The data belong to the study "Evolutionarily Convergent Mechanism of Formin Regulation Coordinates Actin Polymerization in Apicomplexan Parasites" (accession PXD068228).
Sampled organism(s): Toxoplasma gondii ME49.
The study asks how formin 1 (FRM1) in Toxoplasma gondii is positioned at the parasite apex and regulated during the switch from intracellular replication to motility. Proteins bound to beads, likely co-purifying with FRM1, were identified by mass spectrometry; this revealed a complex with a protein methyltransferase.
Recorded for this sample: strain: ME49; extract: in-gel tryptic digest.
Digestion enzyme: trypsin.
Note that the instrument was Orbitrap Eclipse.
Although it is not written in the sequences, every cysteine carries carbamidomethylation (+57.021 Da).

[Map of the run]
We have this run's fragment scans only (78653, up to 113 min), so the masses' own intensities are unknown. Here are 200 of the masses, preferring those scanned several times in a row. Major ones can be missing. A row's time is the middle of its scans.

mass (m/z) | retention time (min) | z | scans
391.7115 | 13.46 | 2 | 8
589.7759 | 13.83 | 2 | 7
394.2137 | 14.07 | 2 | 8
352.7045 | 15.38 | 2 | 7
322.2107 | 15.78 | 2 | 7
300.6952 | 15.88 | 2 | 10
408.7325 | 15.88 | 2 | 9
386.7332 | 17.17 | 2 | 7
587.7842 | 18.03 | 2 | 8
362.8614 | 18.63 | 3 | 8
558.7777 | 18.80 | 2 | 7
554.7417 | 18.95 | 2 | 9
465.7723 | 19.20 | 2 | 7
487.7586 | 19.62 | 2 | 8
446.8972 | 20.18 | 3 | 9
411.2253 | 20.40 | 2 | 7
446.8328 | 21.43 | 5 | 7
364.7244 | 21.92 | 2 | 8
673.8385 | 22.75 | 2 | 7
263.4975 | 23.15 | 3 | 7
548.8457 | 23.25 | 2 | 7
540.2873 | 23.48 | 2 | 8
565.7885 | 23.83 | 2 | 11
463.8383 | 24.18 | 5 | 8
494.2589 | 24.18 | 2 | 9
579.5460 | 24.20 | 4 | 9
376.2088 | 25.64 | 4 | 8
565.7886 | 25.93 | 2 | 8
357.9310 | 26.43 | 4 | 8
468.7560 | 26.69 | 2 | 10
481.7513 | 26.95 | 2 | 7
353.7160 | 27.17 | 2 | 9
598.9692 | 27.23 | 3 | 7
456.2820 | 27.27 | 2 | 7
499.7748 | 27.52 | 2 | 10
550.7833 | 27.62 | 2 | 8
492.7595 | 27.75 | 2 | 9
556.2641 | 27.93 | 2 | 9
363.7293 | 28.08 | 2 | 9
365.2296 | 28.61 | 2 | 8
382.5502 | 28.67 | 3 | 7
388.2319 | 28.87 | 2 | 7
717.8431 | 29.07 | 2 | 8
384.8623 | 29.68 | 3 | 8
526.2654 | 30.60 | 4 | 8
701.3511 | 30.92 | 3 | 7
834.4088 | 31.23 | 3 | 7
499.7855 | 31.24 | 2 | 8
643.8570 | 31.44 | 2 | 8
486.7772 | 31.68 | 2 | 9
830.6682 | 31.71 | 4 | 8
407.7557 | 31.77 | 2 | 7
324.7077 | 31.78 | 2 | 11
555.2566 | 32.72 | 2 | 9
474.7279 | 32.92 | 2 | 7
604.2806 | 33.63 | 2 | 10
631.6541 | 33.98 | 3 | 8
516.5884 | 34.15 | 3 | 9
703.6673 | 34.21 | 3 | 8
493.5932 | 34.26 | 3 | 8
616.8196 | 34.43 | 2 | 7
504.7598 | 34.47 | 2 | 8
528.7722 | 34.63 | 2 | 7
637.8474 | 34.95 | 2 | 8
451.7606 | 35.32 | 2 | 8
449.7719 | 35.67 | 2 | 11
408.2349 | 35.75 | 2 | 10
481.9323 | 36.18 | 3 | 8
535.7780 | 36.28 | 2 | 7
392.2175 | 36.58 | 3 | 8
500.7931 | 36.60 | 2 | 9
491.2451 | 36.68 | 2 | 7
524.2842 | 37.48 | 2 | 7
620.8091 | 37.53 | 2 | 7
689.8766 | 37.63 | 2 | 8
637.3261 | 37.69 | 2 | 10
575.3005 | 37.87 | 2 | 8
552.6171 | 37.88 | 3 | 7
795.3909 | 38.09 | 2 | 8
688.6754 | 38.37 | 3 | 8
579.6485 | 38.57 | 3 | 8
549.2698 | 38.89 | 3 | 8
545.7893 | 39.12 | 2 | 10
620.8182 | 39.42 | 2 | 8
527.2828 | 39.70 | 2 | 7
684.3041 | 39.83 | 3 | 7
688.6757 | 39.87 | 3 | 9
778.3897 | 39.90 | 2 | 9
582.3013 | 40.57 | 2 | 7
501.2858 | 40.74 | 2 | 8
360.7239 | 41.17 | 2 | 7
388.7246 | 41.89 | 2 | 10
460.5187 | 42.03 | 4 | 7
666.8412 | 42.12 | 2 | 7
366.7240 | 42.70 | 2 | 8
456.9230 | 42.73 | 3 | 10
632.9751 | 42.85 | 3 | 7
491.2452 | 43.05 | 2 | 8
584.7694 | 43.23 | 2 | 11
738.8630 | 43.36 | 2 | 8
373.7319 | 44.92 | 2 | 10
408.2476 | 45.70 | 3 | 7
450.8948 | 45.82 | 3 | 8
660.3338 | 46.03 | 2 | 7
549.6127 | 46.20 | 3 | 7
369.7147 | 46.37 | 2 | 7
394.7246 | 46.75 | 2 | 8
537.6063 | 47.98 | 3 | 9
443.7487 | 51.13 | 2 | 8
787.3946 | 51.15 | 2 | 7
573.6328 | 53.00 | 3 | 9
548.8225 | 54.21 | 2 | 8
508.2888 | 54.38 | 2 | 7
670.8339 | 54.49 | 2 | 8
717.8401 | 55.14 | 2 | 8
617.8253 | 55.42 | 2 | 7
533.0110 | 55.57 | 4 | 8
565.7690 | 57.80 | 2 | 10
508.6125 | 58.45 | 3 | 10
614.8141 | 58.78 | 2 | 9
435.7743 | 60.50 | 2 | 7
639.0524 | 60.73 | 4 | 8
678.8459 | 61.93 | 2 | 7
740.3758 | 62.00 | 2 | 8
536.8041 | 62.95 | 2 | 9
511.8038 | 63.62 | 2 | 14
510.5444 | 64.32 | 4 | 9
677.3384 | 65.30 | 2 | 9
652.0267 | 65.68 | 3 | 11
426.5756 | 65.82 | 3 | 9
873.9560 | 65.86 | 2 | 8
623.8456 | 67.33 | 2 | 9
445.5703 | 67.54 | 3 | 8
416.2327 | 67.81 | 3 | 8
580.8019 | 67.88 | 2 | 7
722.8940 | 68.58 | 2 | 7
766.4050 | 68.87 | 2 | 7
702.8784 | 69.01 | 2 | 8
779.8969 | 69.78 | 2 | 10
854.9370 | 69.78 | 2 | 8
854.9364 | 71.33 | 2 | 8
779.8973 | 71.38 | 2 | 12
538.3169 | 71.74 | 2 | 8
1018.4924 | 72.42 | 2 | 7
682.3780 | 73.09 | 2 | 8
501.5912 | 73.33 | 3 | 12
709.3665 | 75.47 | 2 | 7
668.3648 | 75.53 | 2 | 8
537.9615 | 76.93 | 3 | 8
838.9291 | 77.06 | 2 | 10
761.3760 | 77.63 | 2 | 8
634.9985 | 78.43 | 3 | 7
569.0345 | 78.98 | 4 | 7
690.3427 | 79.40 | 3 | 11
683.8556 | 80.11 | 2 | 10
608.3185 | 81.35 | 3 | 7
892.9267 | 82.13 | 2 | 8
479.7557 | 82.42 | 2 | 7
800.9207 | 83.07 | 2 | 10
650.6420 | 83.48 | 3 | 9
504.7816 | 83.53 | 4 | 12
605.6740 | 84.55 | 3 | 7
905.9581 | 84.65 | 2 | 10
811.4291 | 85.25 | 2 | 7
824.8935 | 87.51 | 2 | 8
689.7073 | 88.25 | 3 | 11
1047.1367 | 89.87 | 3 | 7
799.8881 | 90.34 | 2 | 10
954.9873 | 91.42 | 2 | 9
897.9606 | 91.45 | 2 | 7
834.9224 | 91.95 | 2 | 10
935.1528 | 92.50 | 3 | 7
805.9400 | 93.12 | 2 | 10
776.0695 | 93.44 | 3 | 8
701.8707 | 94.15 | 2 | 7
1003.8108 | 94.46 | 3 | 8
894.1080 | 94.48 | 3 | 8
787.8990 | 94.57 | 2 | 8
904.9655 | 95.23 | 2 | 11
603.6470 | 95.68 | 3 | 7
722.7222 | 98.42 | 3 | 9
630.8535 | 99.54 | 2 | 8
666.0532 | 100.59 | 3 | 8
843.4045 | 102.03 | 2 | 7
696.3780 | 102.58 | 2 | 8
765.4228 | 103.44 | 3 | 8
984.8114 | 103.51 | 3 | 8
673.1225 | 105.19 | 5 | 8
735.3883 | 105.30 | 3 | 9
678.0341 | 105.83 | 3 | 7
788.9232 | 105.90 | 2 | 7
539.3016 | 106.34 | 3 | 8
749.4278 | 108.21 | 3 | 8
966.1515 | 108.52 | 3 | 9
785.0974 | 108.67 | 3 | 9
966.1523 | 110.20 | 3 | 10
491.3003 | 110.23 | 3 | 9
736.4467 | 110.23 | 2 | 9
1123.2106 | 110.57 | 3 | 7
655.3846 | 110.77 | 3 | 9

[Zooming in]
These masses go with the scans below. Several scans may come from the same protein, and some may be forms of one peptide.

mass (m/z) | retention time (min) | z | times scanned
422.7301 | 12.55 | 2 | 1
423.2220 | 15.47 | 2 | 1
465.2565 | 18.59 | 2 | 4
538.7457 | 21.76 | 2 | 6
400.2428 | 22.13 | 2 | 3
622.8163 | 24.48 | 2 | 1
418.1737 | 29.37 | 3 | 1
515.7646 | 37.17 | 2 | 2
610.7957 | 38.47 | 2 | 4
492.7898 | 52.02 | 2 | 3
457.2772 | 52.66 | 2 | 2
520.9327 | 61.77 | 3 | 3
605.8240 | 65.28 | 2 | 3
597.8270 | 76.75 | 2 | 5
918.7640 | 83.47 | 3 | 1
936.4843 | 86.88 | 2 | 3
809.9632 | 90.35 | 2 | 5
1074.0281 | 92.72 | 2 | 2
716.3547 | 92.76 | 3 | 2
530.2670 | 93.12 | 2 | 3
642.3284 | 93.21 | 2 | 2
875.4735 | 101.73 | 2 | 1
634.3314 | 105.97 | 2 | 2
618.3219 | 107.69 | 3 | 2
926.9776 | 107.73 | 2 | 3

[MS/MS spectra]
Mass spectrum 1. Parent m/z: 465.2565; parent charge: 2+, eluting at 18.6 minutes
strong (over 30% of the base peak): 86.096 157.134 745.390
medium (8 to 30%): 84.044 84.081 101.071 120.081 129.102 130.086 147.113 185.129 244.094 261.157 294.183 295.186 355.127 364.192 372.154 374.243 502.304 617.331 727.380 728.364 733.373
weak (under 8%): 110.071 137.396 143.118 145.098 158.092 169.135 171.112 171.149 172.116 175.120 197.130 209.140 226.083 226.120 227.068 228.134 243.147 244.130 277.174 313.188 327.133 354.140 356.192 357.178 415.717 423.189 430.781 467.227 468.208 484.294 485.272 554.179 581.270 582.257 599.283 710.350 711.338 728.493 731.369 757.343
Interpretation: AIQDQLNK
Confidence in the match: secure, 99%
Protein: MC family transporter, putative (TGME49_208790, A0A125YYK4)
Peaks accounted for: a2 (157.134), imm L/I (86.096), y6 (745.390), y6-NH3 (728.364), y1-H2O (129.102), y5 (617.331), y2 (261.157), y1 (147.113), imm Q (101.071), internal QD (244.094), b2 (185.129), y6-H2O (727.380), internal QDQ (372.154), y3 (374.243), y6-H2O²⁺ (364.192), imm Q-NH3 (84.044), imm K-NH3 (84.081), y4 (502.304), y1-NH3 (130.086), y4-NH3 (485.272), y2-NH3 (244.130), internal IQD (357.178), y4-H2O (484.294), y2-H2O (243.147), internal LN (228.134), internal QLN (356.192), b3 (313.188)

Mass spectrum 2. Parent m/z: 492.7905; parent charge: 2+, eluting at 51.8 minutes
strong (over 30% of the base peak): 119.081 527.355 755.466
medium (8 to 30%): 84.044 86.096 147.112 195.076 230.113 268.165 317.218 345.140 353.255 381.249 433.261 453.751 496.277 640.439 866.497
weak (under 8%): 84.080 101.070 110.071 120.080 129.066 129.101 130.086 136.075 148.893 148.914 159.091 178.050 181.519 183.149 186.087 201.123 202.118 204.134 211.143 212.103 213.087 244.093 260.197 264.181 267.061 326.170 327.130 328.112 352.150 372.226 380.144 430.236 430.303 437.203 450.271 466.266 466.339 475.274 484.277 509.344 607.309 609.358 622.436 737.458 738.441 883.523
Interpretation: TQDLPIGIK
Confidence in the match: secure, 99%
Protein: MC family transporter, putative (TGME49_208790, A0A125YYK4)
Peaks accounted for: y7 (755.466), y5 (527.355), b2 (230.113), y6 (640.439), y8-NH3 (866.497), y3 (317.218), y8-H2O²⁺ (433.261), b3 (345.140), imm L/I (86.096), y1 (147.112), internal LPIG (381.249), internal PIG (268.165), imm Q-NH3 (84.044), b2-H2O (212.103), y1-NH3 (130.086), internal LP-CO (183.149), y1-H2O (129.101), y4 (430.303), y8 (883.523), y5²⁺ (264.181), imm K-NH3 (84.080), imm Q (101.070), internal QD (244.093), internal DLP (326.170), internal LP (211.143), a2 (202.118), y2 (260.197), b3-H2O (327.130), b3-NH3 (328.112), precursor-NH3²⁺ (484.277), y7-NH3 (738.441), y7-H2O (737.458), b2-NH3 (213.087)

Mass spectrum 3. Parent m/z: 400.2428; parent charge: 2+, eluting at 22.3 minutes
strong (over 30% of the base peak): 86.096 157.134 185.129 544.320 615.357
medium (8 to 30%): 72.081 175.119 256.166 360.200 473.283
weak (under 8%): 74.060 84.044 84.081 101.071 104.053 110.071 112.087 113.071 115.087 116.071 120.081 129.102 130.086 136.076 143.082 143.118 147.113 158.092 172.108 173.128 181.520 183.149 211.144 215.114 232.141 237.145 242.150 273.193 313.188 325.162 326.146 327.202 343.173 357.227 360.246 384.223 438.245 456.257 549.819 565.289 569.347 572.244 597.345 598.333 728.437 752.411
Interpretation: ALAALQGR
Confidence in the match: secure, 99%
Protein: U2 snRNP auxiliary factor, putative (TGME49_236910, A0A125YHP5)
Peaks accounted for: y6 (615.357), a2 (157.134), imm L/I (86.096), y5 (544.320), b2 (185.129), y4 (473.283), b3 (256.166), y3 (360.200), y1 (175.119), y2 (232.141), y3-NH3 (343.173), internal AA-CO (115.087), y1-NH3 (158.092), internal LQ (242.150), imm Q (101.071), y6-NH3 (598.333), internal AA (143.082), y7 (728.437), y4-NH3 (456.257), y2-NH3 (215.114), imm Q-NH3 (84.044), imm R-NH3 (112.087), internal AALQ (384.223), b4 (327.202), y4²⁺ (237.145), internal ALQ (313.188)

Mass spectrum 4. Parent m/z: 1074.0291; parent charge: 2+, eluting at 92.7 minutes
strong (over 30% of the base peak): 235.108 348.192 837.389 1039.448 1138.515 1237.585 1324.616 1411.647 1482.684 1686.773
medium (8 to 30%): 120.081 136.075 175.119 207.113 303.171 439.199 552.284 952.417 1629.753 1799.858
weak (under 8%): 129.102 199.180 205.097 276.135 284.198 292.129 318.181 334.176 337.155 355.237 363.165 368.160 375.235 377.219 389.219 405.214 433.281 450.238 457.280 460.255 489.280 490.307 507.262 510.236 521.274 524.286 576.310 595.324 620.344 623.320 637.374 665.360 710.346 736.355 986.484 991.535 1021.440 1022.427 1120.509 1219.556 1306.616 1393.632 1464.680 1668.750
Interpretation: YALIGFASSVVSDTCSNSIR
Confidence in the match: secure, 99%
Protein: MC family transporter, putative (TGME49_208790, A0A125YYK4)
Peaks accounted for: y16 (1686.773), y13 (1411.647), y10 (1138.515), y9 (1039.448), y14 (1482.684), b2 (235.108), y7 (837.389), y12 (1324.616), b3 (348.192), y11 (1237.585), y15 (1629.753), y8 (952.417), y17 (1799.858), y1 (175.119), imm Y (136.075), a2 (207.113), imm F (120.081), y13-H2O (1393.632), y16-H2O (1668.750), internal IGFA (389.219), y5 (576.310), y14-H2O (1464.680), internal GFA (276.135), y10-H2O (1120.509), y3 (375.235), y4 (489.280), b6 (665.360), internal IGF (318.181), a6 (637.374), y9-NH3 (1022.427), internal GF (205.097), internal GFAS (363.165), y9-H2O (1021.440), y12-H2O (1306.616), internal LIG (284.198)

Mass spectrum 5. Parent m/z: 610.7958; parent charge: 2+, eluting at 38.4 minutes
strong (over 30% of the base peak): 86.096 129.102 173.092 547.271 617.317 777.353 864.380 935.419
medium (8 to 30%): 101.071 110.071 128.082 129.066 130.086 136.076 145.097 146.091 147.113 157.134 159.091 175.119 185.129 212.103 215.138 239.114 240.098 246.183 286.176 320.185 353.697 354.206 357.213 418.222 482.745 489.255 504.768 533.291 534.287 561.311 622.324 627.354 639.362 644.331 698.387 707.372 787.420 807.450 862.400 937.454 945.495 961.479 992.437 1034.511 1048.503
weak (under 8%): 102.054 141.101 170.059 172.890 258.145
Interpretation: TALASCGAAGWR
Confidence in the match: secure, 99%
Protein: MC family transporter, putative (TGME49_208790, A0A125YYK4)
Peaks accounted for: y8 (864.380), y9 (935.419), y7 (777.353), y6 (617.317), b2 (173.092), imm L/I (86.096), y10 (1048.503), b3 (286.176), y3 (418.222), a2 (145.097), internal GA-CO (101.071), internal AL (185.129), y1 (175.119), internal AL-CO (157.134), y4 (489.255), imm W (159.091), internal GA (129.066), b4 (357.213)

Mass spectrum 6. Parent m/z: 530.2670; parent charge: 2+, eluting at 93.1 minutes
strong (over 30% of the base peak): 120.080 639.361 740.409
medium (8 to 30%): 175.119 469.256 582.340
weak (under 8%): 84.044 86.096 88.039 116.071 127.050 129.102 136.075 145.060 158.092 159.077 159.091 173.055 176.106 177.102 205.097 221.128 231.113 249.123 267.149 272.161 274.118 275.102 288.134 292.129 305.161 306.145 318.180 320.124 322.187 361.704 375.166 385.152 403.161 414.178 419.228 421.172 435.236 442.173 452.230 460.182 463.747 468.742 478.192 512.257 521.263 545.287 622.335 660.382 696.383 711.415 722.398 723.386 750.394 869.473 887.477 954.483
Interpretation: DGFTGLFFR
Confidence in the match: secure, 99%
Protein: MC family transporter, putative (TGME49_208790, A0A125YYK4)
Peaks accounted for: y6 (740.409), imm F (120.080), y5 (639.361), y3 (469.256), y4 (582.340), y1 (175.119), imm L/I (86.096), b3 (320.124), y2 (322.187), y7 (887.477), y8-H2O²⁺ (463.747), y7-H2O²⁺ (435.236), b2 (173.055), internal FT (249.123), internal FT-CO (221.128), y2-NH3 (305.161), precursor-H2O²⁺ (521.263), a2 (145.060), b4 (421.172), y3-NH3 (452.230), b4-H2O (403.161), y6-H2O (722.398), b5-H2O (460.182), y1-NH3 (158.092), internal TGL (272.161), y7-H2O (869.473), a3 (292.129), internal GF-CO (177.102), a1 (88.039), internal FT-H2O (231.113), internal GFT (306.145), y6-H2O²⁺ (361.704), y6-NH3 (723.386), y5-NH3 (622.335), internal GFT-H2O (288.134), b5 (478.192), internal TG (159.077), internal FTGL (419.228), internal GLF (318.180), internal GF (205.097)

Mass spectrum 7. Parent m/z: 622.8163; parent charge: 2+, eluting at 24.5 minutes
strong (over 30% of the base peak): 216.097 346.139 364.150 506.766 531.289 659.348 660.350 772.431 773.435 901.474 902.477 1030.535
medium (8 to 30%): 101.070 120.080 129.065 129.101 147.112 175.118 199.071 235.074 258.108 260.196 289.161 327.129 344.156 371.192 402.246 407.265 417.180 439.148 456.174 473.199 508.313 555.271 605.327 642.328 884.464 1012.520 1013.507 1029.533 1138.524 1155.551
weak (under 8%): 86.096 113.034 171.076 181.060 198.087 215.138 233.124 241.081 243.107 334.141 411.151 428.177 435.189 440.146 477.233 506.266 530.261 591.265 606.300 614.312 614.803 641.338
Interpretation: GASEQLQQDIR
Confidence in the match: probable, 90%
Other candidates: GASQELQQDIR - outside chance, 5%
Protein: Transmembrane protein (TGRH88_071510, A0A7J6K4G9)
Peaks accounted for (top candidate): y5 (659.348), y6 (772.431), y4 (531.289), b3 (216.097), a2 (101.070), y1 (175.118), b5-NH3 (456.174), y8 (1029.533), b4-H2O (327.129), b5 (473.199), internal EQL (371.192), b2 (129.065), imm L/I (86.096), y8-H2O²⁺ (506.266), b3-H2O (198.087), y5-H2O (641.338)

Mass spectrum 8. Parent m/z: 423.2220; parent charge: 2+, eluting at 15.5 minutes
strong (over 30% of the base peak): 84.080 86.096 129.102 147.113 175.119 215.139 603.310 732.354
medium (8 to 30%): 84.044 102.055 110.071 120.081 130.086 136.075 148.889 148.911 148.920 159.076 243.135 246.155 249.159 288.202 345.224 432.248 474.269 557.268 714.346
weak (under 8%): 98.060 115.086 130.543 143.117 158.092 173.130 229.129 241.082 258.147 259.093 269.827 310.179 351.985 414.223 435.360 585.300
Interpretation: IEEGEIR
Confidence in the match: secure, 98%
Protein: Amine-terminal region of chorein, A TM vesicle-mediated sorter (TGME49_313630, S8GC16)
Peaks accounted for: imm L/I (86.096), y5 (603.310), a2 (215.139), y6 (732.354), y1 (175.119), y4 (474.269), y2 (288.202), imm E (102.055), y6-H2O (714.346), imm E-H2O (84.044), b2 (243.135), internal EE-H2O (241.082), y5-H2O (585.300), precursor-H2O²⁺ (414.223), y1-NH3 (158.092), internal EE (259.093)

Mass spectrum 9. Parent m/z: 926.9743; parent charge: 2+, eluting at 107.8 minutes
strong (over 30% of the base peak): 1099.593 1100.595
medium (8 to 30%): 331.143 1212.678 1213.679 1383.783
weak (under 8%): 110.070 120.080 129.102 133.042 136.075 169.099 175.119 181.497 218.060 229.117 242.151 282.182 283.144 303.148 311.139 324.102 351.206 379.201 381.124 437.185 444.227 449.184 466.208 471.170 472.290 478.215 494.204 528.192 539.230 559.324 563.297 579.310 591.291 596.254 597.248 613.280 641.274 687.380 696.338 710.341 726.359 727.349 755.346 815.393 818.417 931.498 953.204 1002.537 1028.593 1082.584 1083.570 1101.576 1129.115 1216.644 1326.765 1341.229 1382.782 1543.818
Interpretation: FYCGLLPALMQSPLSR
Confidence in the match: secure, 99%
Protein: MC family transporter, putative (TGME49_208790, A0A125YYK4)
Peaks accounted for: y10 M+1 (1100.595), y10 (1099.593), internal CGL (331.143), y11 (1212.678), a5 (613.280), y7 (818.417), imm F (120.080), a2 (283.144), imm Y (136.075), b5 (641.274), b3 (471.170), y9 (1002.537), internal YCG (381.124), y13 (1382.782), internal CGLL (444.227), y1 (175.119), b2 (311.139), b4 (528.192), y4 (472.290), imm C(cam) (133.042), y5 (559.324), y8 (931.498), y6 (687.380), internal YCGL (494.204), internal LPA (282.182)

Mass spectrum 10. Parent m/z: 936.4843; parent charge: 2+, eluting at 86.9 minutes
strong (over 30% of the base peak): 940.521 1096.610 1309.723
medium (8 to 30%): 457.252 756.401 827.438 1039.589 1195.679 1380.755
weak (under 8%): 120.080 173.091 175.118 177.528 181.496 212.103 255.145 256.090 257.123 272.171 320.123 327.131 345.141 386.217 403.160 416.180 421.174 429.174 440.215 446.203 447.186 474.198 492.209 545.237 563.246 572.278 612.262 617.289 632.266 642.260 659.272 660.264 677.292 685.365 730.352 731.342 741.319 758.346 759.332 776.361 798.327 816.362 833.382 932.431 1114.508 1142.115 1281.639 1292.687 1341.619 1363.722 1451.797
Interpretation: FGDTAANVGVLAALDANPR
Confidence in the match: secure, 99%
Protein: MC family transporter, putative (TGME49_208790, A0A125YYK4)
Peaks accounted for: y11 (1096.610), y9 (940.521), y13 (1309.723), y12 (1195.679), y14 (1380.755), y8 (827.438), y4 (457.252), y7 (756.401), y10 (1039.589), b7-NH3 (660.264), y5 (572.278), y15 (1451.797), y6 (685.365), b6 (563.246), b3 (320.123), b8 (776.361), y2 (272.171), imm F (120.080), b8-NH3 (759.332), b5 (492.209), b8-H2O (758.346), y2-NH3 (255.145), b4-H2O (403.160), b5-H2O (474.198), y3 (386.217), internal GDTA (345.141), b6-H2O (545.237), y13-NH3 (1292.687), y14-NH3 (1363.722), b7-H2O (659.272), b7 (677.292), b4 (421.174), b9 (833.382), internal NP (212.103), internal AAN (257.123), y1 (175.118), internal TA (173.091)

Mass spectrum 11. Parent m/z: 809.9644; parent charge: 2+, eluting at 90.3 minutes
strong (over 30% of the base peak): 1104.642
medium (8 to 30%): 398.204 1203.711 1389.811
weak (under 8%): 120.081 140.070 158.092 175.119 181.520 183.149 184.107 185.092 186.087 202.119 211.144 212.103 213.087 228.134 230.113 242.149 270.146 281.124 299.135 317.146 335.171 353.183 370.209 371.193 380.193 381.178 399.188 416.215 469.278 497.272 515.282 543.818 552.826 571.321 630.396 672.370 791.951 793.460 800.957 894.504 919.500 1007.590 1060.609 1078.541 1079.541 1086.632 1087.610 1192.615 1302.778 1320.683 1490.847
Interpretation: QTSVVPLTYLQTLR
Confidence in the match: secure, 99%
Protein: MC family transporter, putative (TGME49_208790, A0A125YYK4)
Peaks accounted for: y9 (1104.642), y10 (1203.711), y12 (1389.811), b4-H2O (398.204), b2 (230.113), precursor-H2O²⁺ (800.957), y7 (894.504), b4-NH3 (399.188), b5-H2O (497.272), y11 (1302.778), b3-H2O (299.135), b4 (416.215), b2-H2O (212.103), y8 (1007.590), y6 (793.460), y1 (175.119), y9²⁺ (552.826), b3 (317.146), y9-NH3 (1087.610), internal PL-CO (183.149), b2-NH3 (213.087), internal PL (211.144), a2 (202.119), y5 (630.396), y13 (1490.847), y9-H2O (1086.632), internal LQ (242.149), y9-H2O²⁺ (543.818), b5 (515.282), y1-NH3 (158.092)

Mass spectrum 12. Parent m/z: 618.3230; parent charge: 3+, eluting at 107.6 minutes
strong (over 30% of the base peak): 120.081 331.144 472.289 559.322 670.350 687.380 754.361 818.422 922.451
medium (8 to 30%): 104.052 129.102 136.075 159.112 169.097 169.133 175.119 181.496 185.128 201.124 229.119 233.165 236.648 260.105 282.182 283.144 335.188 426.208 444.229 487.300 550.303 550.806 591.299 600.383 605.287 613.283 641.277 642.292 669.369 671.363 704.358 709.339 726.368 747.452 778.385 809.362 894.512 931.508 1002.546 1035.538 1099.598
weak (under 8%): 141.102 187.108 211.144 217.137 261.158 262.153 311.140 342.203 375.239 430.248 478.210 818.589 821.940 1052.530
Same neutral mass as scan 9, at another charge and at about the same time. Recurring here: that scan's y1, y4, y5, y6, y7, y8, y9 and y10.
Interpretation: FYCGLLPALMQSPLSR
Confidence in the match: secure, 99%
Protein: MC family transporter, putative (TGME49_208790, A0A125YYK4)
Peaks accounted for: y6 (687.380), y7 (818.422), y5 (559.322), y4 (472.289), b6 (754.361), imm F (120.081), b8 (922.451), y6-NH3 (670.350), internal CGL (331.144), y10 (1099.598), y8 (931.508), y1 (175.119), internal PA (169.097), imm Y (136.075), b5 (641.277), a6 (726.368), a2 (283.144), a5 (613.283), internal LPA (282.182), imm M (104.052), y6-H2O (669.369), b9 (1035.538), y10²⁺ M+1 (550.806), internal LS (201.124), y10²⁺ (550.303), y6-H2O²⁺ (335.188), internal MQ (260.105), internal CGLL (444.229), y9 (1002.546), y4²⁺ (236.648), internal AL (185.128), internal PA-CO (141.102), y3 (375.239), b2 (311.140), internal LP (211.144), y2 (262.153)
Probably mixed in: LDIFFIALQR [z=2] - b2 (229.119), b3 (342.203), y4 (487.300), y5 (600.383), y6 (747.452)

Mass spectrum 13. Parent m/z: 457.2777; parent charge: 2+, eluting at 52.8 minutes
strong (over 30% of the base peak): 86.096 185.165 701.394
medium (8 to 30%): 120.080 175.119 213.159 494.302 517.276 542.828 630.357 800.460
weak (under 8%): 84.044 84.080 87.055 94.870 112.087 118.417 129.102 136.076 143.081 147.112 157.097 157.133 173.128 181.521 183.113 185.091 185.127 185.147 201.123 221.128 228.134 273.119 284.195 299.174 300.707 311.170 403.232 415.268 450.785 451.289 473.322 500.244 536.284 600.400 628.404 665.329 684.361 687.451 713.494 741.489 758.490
Interpretation: unknown

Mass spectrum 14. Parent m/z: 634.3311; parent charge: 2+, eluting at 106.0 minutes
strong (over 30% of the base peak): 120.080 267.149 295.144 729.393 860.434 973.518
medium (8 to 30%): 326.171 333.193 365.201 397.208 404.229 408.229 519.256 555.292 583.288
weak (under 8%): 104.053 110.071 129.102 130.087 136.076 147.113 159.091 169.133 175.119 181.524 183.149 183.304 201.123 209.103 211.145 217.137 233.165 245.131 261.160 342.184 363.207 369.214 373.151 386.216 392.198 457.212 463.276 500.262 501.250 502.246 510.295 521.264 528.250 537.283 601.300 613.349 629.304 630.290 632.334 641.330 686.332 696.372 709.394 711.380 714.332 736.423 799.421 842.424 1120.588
Interpretation: FFLMPIDAWK
Confidence in the match: secure, 99%
Protein: MC family transporter, putative (TGME49_208790, A0A125YYK4)
Peaks accounted for: y6 (729.393), a2 (267.149), b2 (295.144), imm F (120.080), y8 (973.518), y7 (860.434), b3 (408.229), internal PIDA (397.208), y4 (519.256), internal PID (326.171), y3 (404.229), internal PIDAW (583.288), y6²⁺ (365.201), y2 (333.193), y9 (1120.588), internal PI-CO (183.149), internal FL-CO (233.165), internal FL (261.160), y1 (147.113), internal LM-CO (217.137), y5 (632.334), imm W (159.091), y6-H2O (711.380), internal MPID (457.212), y4-H2O (501.250), internal DAW (373.151), y7-H2O (842.424), internal LM (245.131), y1-H2O (129.102), internal PI (211.145), internal LMP (342.184), b4-H2O (521.264), y1-NH3 (130.087), internal FLM (392.198), imm M (104.053)

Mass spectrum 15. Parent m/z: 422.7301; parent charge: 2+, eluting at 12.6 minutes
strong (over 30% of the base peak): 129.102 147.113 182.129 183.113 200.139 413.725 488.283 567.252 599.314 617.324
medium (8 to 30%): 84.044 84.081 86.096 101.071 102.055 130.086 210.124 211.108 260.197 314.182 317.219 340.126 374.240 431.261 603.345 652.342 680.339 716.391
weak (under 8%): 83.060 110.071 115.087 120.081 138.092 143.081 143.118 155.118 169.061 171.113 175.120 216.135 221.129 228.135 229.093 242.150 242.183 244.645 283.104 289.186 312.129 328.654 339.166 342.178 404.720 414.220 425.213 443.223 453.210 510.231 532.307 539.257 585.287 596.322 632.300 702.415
Interpretation: QVEGGGGLK
Confidence in the match: secure, 99%
Protein: MC family transporter, putative (TGME49_208790, A0A125YYK4)
Peaks accounted for: y7 (617.324), precursor-H2O²⁺ (413.725), y6 (488.283), y7-H2O (599.314), y1 (147.113), a2 (200.139), b7-H2O (567.252), y1-H2O (129.102), imm E (102.055), imm L/I (86.096), y1-NH3 (130.086), imm K-NH3 (84.081), imm E-H2O (84.044), y5 (431.261), b2-H2O (210.124), b2-NH3 (211.108), y4 (374.240), y8 (716.391), y3 (317.219), y2 (260.197), a1 (101.071), b8-H2O (680.339), b3-H2O (339.166), b5-H2O (453.210), internal GL-CO (143.118), y5²⁺ (216.135), b2 (228.135), b6-H2O (510.231), internal GL (171.113), precursor-NH3²⁺ (414.220), internal GGGG (229.093), y6²⁺ (244.645)

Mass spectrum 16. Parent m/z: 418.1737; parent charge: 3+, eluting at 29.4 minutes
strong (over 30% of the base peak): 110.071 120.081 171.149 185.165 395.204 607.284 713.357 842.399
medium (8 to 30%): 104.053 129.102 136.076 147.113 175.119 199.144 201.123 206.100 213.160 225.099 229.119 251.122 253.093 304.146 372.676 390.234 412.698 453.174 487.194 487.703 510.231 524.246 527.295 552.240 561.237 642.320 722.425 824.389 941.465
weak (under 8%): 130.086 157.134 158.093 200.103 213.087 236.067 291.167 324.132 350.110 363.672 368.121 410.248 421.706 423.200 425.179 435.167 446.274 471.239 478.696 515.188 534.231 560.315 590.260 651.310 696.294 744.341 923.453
Interpretation: MFDDHPDYGR
Confidence in the match: secure, 99%
Protein: U2 snRNP auxiliary factor, putative (TGME49_236910, A0A125YHP5)
Peaks accounted for: y5 (607.284), y3 (395.204), imm H (110.071), imm F (120.081), imm M (104.053), y4 (510.231), y1 (175.119), internal DH (253.093), a2 (251.122), imm Y (136.076), y6²⁺ (372.676), y9²⁺ (561.237), internal DH-CO (225.099), y5²⁺ (304.146), y8²⁺ (487.703), internal DDH (368.121), y6 (744.341), internal FDDH (515.188), y1-NH3 (158.093), y6-H2O²⁺ (363.672), internal PD (213.087), y5-NH3 (590.260), y8-H2O²⁺ (478.696)
Probably mixed in: VLVVEADHVGSK [z=3] - y1 (147.113), b2 (213.160), y3 (291.167), y4 (390.234), y5 (527.295), y6 (642.320), y7 (713.357), y8 (842.399), y9 (941.465)

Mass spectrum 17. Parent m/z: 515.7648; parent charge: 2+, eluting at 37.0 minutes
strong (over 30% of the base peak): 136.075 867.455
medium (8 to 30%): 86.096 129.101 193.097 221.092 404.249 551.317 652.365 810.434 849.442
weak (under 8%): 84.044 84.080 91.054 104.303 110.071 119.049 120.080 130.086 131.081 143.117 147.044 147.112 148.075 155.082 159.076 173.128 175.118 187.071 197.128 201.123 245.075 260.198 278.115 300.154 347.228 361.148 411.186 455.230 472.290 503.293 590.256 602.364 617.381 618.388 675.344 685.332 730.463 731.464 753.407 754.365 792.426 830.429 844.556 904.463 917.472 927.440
Interpretation: YGGTTFGSIK
Confidence in the match: secure, 99%
Protein: MC family transporter, putative (TGME49_208790, A0A125YYK4)
Peaks accounted for: imm Y (136.075), y9 (867.455), y8 (810.434), imm L/I (86.096), b2 (221.092), y6 (652.365), y5 (551.317), y9-H2O (849.442), y1-H2O (129.101), y4 (404.249), a2 (193.097), y1 (147.112), y7 (753.407), imm K-NH3 (84.080), y1-NH3 (130.086), imm F (120.080), y3 (347.228), y8-H2O (792.426), internal GT (159.076), internal GT-CO (131.081), b4-H2O (361.148), y2 (260.198), b3 (278.115), internal SI (201.123), internal SI-CO (173.128)

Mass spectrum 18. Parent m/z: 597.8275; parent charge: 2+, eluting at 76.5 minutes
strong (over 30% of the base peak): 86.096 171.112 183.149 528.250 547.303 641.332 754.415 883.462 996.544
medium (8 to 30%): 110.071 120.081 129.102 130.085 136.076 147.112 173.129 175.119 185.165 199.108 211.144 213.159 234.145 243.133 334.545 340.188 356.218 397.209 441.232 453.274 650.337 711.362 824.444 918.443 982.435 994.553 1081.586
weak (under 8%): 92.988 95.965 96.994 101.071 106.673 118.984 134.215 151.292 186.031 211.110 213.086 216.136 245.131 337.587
Interpretation: TPLEIIMYSK
Confidence in the match: secure, 99%
Protein: MC family transporter, putative (TGME49_208790, A0A125YYK4)
Peaks accounted for: y7 (883.462), y8 (996.544), y9²⁺ (547.303), y6 (754.415), imm L/I (86.096), a2 (171.112), y5 (641.332), internal PL-CO (183.149), y4 (528.250), internal PL (211.144), y3 (397.209), y2 (234.145), y1-H2O (129.102), internal LEI (356.218), b2 (199.108), internal PLE (340.188), imm Y (136.076), y1 (147.112), b4 (441.232), internal LE (243.133), internal PLEI (453.274), y1-NH3 (130.085), y2-H2O (216.136), internal IM (245.131)

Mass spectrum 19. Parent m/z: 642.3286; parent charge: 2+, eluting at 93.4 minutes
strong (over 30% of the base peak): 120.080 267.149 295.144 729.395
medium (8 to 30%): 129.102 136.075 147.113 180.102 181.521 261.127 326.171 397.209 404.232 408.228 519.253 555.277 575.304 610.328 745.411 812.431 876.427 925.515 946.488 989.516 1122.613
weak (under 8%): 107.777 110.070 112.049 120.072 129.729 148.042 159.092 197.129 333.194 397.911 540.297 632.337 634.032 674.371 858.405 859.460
Against scan 14, the neutral mass is about 16.00 Da heavier. The peaks in common include that scan's b2, b3, y1, y2, y3, y4, y5 and y6. Shifted by that mass: scan 14's y7 to 876.427, y8 to 989.516.
Interpretation: FFLM[+15.9949]PIDAWK
Confidence in the match: secure, 99%
Protein: MC family transporter, putative (TGME49_208790, A0A125YYK4)
Peaks accounted for: y6 (729.395), a2 (267.149), b2 (295.144), imm F (120.080), y7 (876.427), y8 (989.516), precursor-CH4SO²⁺ (610.328), y7-CH4SO (812.431), b3 (408.228), y8-CH4SO (925.515), internal PIDA (397.209), internal LM[+15.9949] (261.127), internal PID (326.171), y1-H2O (129.102), y3 (404.232), y4 (519.253), y1 (147.113), y2 (333.194), y5 (632.337), y7-H2O (858.405), imm W (159.092)

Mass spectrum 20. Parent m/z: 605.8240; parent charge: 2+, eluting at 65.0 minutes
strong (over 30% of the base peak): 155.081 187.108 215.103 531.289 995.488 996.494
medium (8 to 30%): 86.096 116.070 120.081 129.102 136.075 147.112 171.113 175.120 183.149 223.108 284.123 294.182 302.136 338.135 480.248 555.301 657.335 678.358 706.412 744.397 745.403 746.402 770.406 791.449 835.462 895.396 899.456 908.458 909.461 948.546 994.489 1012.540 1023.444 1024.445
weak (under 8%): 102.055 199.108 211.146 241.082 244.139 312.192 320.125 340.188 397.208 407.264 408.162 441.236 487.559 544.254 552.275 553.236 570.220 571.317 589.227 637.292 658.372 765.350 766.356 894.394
Relative to scan 18, this peptide measures about 15.99 Da heavier. Recurring here: scan 18's b2, b4, y1 and y3. Shifted by that mass, divided by the ion's charge: scan 18's y5 to 657.335, y6 to 770.406, y7 to 899.456, y8 to 1012.540, y9²⁺ to 555.301.
Interpretation: TPLEIIM[+15.9949]YSK
Confidence in the match: secure, 99%
Protein: MC family transporter, putative (TGME49_208790, A0A125YYK4)
Peaks accounted for: y7 (899.456), y9²⁺ (555.301), imm Y (136.075), b3-H2O (294.182), y8 (1012.540), imm L/I (86.096), a2 (171.113), y6 (770.406), y5 (657.335), y1-H2O (129.102), y1 (147.112), y8-CH4SO (948.546), y7-CH4SO (835.462), y6-CH4SO (706.412), y4-CH4SO (480.248), b4 (441.236), internal PLE (340.188), b3 (312.192), imm E (102.055), y3 (397.208), b2 (199.108)

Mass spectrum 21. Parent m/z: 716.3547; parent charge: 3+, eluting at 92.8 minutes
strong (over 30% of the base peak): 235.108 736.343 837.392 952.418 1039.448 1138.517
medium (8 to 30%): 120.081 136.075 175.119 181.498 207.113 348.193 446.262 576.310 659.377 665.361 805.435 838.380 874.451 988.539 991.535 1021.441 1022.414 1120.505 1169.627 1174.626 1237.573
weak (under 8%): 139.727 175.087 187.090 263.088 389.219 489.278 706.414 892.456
Same neutral mass as scan 4, in a different charge state and at about the same time. The peaks in common include that scan's b6, y1, y4, y5, y7, y8, y9 and y10.
Interpretation: YALIGFASSVVSDTCSNSIR
Confidence in the match: secure, 99%
Protein: MC family transporter, putative (TGME49_208790, A0A125YYK4)
Peaks accounted for: y9 (1039.448), y10 (1138.517), y8 (952.418), y7 (837.392), b2 (235.108), y6 (736.343), b3 (348.193), y5 (576.310), y9-H2O (1021.441), imm F (120.081), y1 (175.119), b6 (665.361), imm Y (136.075), y9-NH3 (1022.414), y10-H2O (1120.505), a2 (207.113), b10-H2O (991.535), b9-H2O (892.456), internal IGFA (389.219), y4 (489.278)

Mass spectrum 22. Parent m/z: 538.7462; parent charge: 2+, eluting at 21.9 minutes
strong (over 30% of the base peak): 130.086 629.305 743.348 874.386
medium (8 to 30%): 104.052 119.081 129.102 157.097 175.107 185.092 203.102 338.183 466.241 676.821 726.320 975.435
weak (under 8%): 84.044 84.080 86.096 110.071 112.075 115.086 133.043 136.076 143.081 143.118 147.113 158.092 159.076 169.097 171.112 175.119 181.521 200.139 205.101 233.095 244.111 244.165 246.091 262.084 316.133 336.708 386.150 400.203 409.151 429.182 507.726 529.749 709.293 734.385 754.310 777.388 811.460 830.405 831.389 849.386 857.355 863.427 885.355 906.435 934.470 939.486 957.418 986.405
Interpretation: TTMNYQYR
Confidence in the match: secure, 99%
Protein: MC family transporter, putative (TGME49_208790, A0A125YYK4)
Peaks accounted for: y6 (874.386), y5 (743.348), y4 (629.305), a2 (175.107), b2 (203.102), imm M (104.052), y3 (466.241), y7 (975.435), b2-H2O (185.092), y2 (338.183), y5-NH3 (726.320), internal TM-CO (205.101), y6-NH3 (857.355), internal MN (246.091), y1 (175.119), imm Q-NH3 (84.044), internal TM (233.095), b3-H2O (316.133), y7-H2O (957.418), y6-NH3²⁺ (429.182), imm Y (136.076), internal MNY (409.151), y1-NH3 (158.092)

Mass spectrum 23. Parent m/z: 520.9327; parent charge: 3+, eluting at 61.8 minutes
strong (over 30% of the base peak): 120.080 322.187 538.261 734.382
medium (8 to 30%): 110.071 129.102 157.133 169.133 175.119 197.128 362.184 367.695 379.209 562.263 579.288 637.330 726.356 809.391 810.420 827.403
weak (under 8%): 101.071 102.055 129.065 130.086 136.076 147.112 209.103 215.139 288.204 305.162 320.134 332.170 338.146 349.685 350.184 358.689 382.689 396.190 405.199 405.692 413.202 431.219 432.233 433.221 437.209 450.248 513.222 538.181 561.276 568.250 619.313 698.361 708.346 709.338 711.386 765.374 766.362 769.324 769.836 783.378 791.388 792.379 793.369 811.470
Interpretation: QIHAEFTPVTDFR
Confidence in the match: secure, 99%
Protein: U2 snRNP auxiliary factor, putative (TGME49_236910, A0A125YHP5)
Peaks accounted for: y2 (322.187), y6 (734.382), y4 (538.261), imm F (120.080), y5 (637.330), internal PV-CO (169.133), y6²⁺ (367.695), imm H (110.071), b5-NH3 (562.263), b6 (726.356), b5 (579.288), internal PV (197.128), y1 (175.119), b7-H2O (809.391), b7 (827.403), b3 (379.209), b3-NH3 (362.184), b5-H2O (561.276), b4-NH3 (433.221), internal HA (209.103), internal PVTD (413.202), imm E (102.055), internal HAE (338.146), y2-NH3 (305.162), b4 (450.248), b4-H2O (432.233), b7-H2O²⁺ (405.199), y6-H2O²⁺ (358.689), a6 (698.361), b6-H2O (708.346), a1 (101.071), y5-H2O (619.313), b7-NH3²⁺ (405.692), internal HAE-H2O (320.134)

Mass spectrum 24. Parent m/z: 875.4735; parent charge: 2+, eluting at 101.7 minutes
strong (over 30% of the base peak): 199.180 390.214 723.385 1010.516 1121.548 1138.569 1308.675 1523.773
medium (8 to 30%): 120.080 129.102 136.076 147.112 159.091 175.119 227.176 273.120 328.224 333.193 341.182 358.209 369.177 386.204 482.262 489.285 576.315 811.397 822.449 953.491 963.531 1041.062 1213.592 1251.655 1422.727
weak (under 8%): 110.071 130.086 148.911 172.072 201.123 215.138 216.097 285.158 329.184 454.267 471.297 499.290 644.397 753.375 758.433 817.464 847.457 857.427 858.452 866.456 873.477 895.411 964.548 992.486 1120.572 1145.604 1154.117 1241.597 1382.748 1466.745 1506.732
Interpretation: ILTNGLQGMVFSVGWK
Confidence in the match: secure, 99%
Protein: MC family transporter, putative (TGME49_208790, A0A125YYK4)
Peaks accounted for: y9 (1010.516), y10 (1138.569), y6 (723.385), y10-NH3 (1121.548), y12 (1308.675), y3 (390.214), a2 (199.180), y14 (1523.773), y5 (576.315), b2 (227.176), y11 (1251.655), y7 (822.449), y13 (1422.727), imm W (159.091), internal TNG (273.120), imm F (120.080), y1 (147.112), y8 (953.491), internal LTNG (386.204), b5-NH3 (482.262), y1-H2O (129.102), y4 (489.285), y2 (333.193), b3 (328.224), internal NGL (285.158), y14-NH3 (1506.732), b5 (499.290), y14-H2O²⁺ (753.375), internal TN (216.097), y1-NH3 (130.086), internal NG (172.072), internal LTN (329.184), y10-H2O (1120.572), internal LT (215.138)

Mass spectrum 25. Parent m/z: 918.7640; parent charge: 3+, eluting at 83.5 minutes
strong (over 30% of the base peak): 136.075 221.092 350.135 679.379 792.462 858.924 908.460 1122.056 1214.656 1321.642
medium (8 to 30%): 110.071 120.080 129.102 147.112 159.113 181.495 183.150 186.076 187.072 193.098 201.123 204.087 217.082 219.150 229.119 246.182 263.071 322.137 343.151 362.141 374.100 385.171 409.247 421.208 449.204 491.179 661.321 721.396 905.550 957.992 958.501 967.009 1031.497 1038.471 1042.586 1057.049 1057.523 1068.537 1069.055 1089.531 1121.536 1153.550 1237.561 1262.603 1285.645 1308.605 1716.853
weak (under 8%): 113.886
Interpretation: YGEVEDM[+15.9949]VVCDNIGDHIIGNVYVK
Confidence in the match: secure, 99%
Protein: U2 snRNP auxiliary factor, putative (TGME49_236910, A0A125YHP5)
Peaks accounted for: b3 (350.135), imm Y (136.075), b2 (221.092), y16²⁺ (908.460), y15²⁺ (858.924), y11 (1214.656), y7 (792.462), y6 (679.379), y17²⁺ M+1 (958.501), y20²⁺ (1153.550), y15 (1716.853), y3 (409.247), y17²⁺ (957.992), y1 (147.112), b4 (449.204), y8 (905.550), a4 (421.208), internal VEDM[+15.9949] (491.179), internal EV (229.119), internal GE (187.072), internal DM[+15.9949]V (362.141), internal EV-CO (201.123), y1-H2O (129.102), internal DM[+15.9949] (263.071), y13²⁺ (721.396), a3 (322.137), imm H (110.071), y2 (246.182), a2 (193.098)

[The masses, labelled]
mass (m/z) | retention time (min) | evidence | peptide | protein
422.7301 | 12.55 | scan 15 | QVEGGGGLK | MC family transporter, putative (A0A125YYK4)
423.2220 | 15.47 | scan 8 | IEEGEIR | Amine-terminal region of chorein, A TM vesicle-mediated sorter (S8GC16)
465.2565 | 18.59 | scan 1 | AIQDQLNK | MC family transporter, putative (A0A125YYK4)
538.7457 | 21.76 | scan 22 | TTMNYQYR | MC family transporter, putative (A0A125YYK4)
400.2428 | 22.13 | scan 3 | ALAALQGR | U2 snRNP auxiliary factor, putative (A0A125YHP5)
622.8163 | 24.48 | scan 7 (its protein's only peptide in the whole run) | GASEQLQQDIR | Transmembrane protein (A0A7J6K4G9) (rests on one peptide)
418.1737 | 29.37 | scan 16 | MFDDHPDYGR | U2 snRNP auxiliary factor, putative (A0A125YHP5)
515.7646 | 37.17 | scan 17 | YGGTTFGSIK | MC family transporter, putative (A0A125YYK4)
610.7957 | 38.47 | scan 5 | TALASCGAAGWR | MC family transporter, putative (A0A125YYK4)
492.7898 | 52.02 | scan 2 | TQDLPIGIK | MC family transporter, putative (A0A125YYK4)
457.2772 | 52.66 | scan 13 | unknown | -
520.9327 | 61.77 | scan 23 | QIHAEFTPVTDFR | U2 snRNP auxiliary factor, putative (A0A125YHP5)
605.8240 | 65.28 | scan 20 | TPLEIIM[+15.9949]YSK | MC family transporter, putative (A0A125YYK4)
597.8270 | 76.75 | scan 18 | TPLEIIMYSK | MC family transporter, putative (A0A125YYK4)
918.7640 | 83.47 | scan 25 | YGEVEDM[+15.9949]VVCDNIGDHIIGNVYVK | U2 snRNP auxiliary factor, putative (A0A125YHP5)
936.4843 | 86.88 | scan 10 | FGDTAANVGVLAALDANPR | MC family transporter, putative (A0A125YYK4)
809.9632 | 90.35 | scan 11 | QTSVVPLTYLQTLR | MC family transporter, putative (A0A125YYK4)
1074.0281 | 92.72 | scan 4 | YALIGFASSVVSDTCSNSIR | MC family transporter, putative (A0A125YYK4)
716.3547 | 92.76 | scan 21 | YALIGFASSVVSDTCSNSIR | MC family transporter, putative (A0A125YYK4)
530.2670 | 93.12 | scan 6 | DGFTGLFFR | MC family transporter, putative (A0A125YYK4)
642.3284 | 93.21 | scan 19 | FFLM[+15.9949]PIDAWK | MC family transporter, putative (A0A125YYK4)
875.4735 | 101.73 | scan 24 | ILTNGLQGMVFSVGWK | MC family transporter, putative (A0A125YYK4)
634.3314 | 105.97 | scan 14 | FFLMPIDAWK | MC family transporter, putative (A0A125YYK4)
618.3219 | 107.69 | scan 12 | FYCGLLPALMQSPLSR | MC family transporter, putative (A0A125YYK4)
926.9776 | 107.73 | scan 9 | FYCGLLPALMQSPLSR | MC family transporter, putative (A0A125YYK4)

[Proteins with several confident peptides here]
- Scans 1, 2, 4, 5, 6, 9, 10, 11, 12, 14, 15, 17, 18, 19, 20, 21, 22 and 24: 14 peptides of MC family transporter, putative (TGME49_208790, A0A125YYK4). These scans cover residues 30-39, 65-82, 93-158, 162-170, 226-245, 252-265, 271-279 and 285-308 of its 310 residues.
- Scans 3, 16, 23 and 25: 4 peptides of U2 snRNP auxiliary factor, putative (TGME49_236910, A0A125YHP5). These scans cover residues 93-116, 126-133, 139-151 and 189-198 of its 254 residues.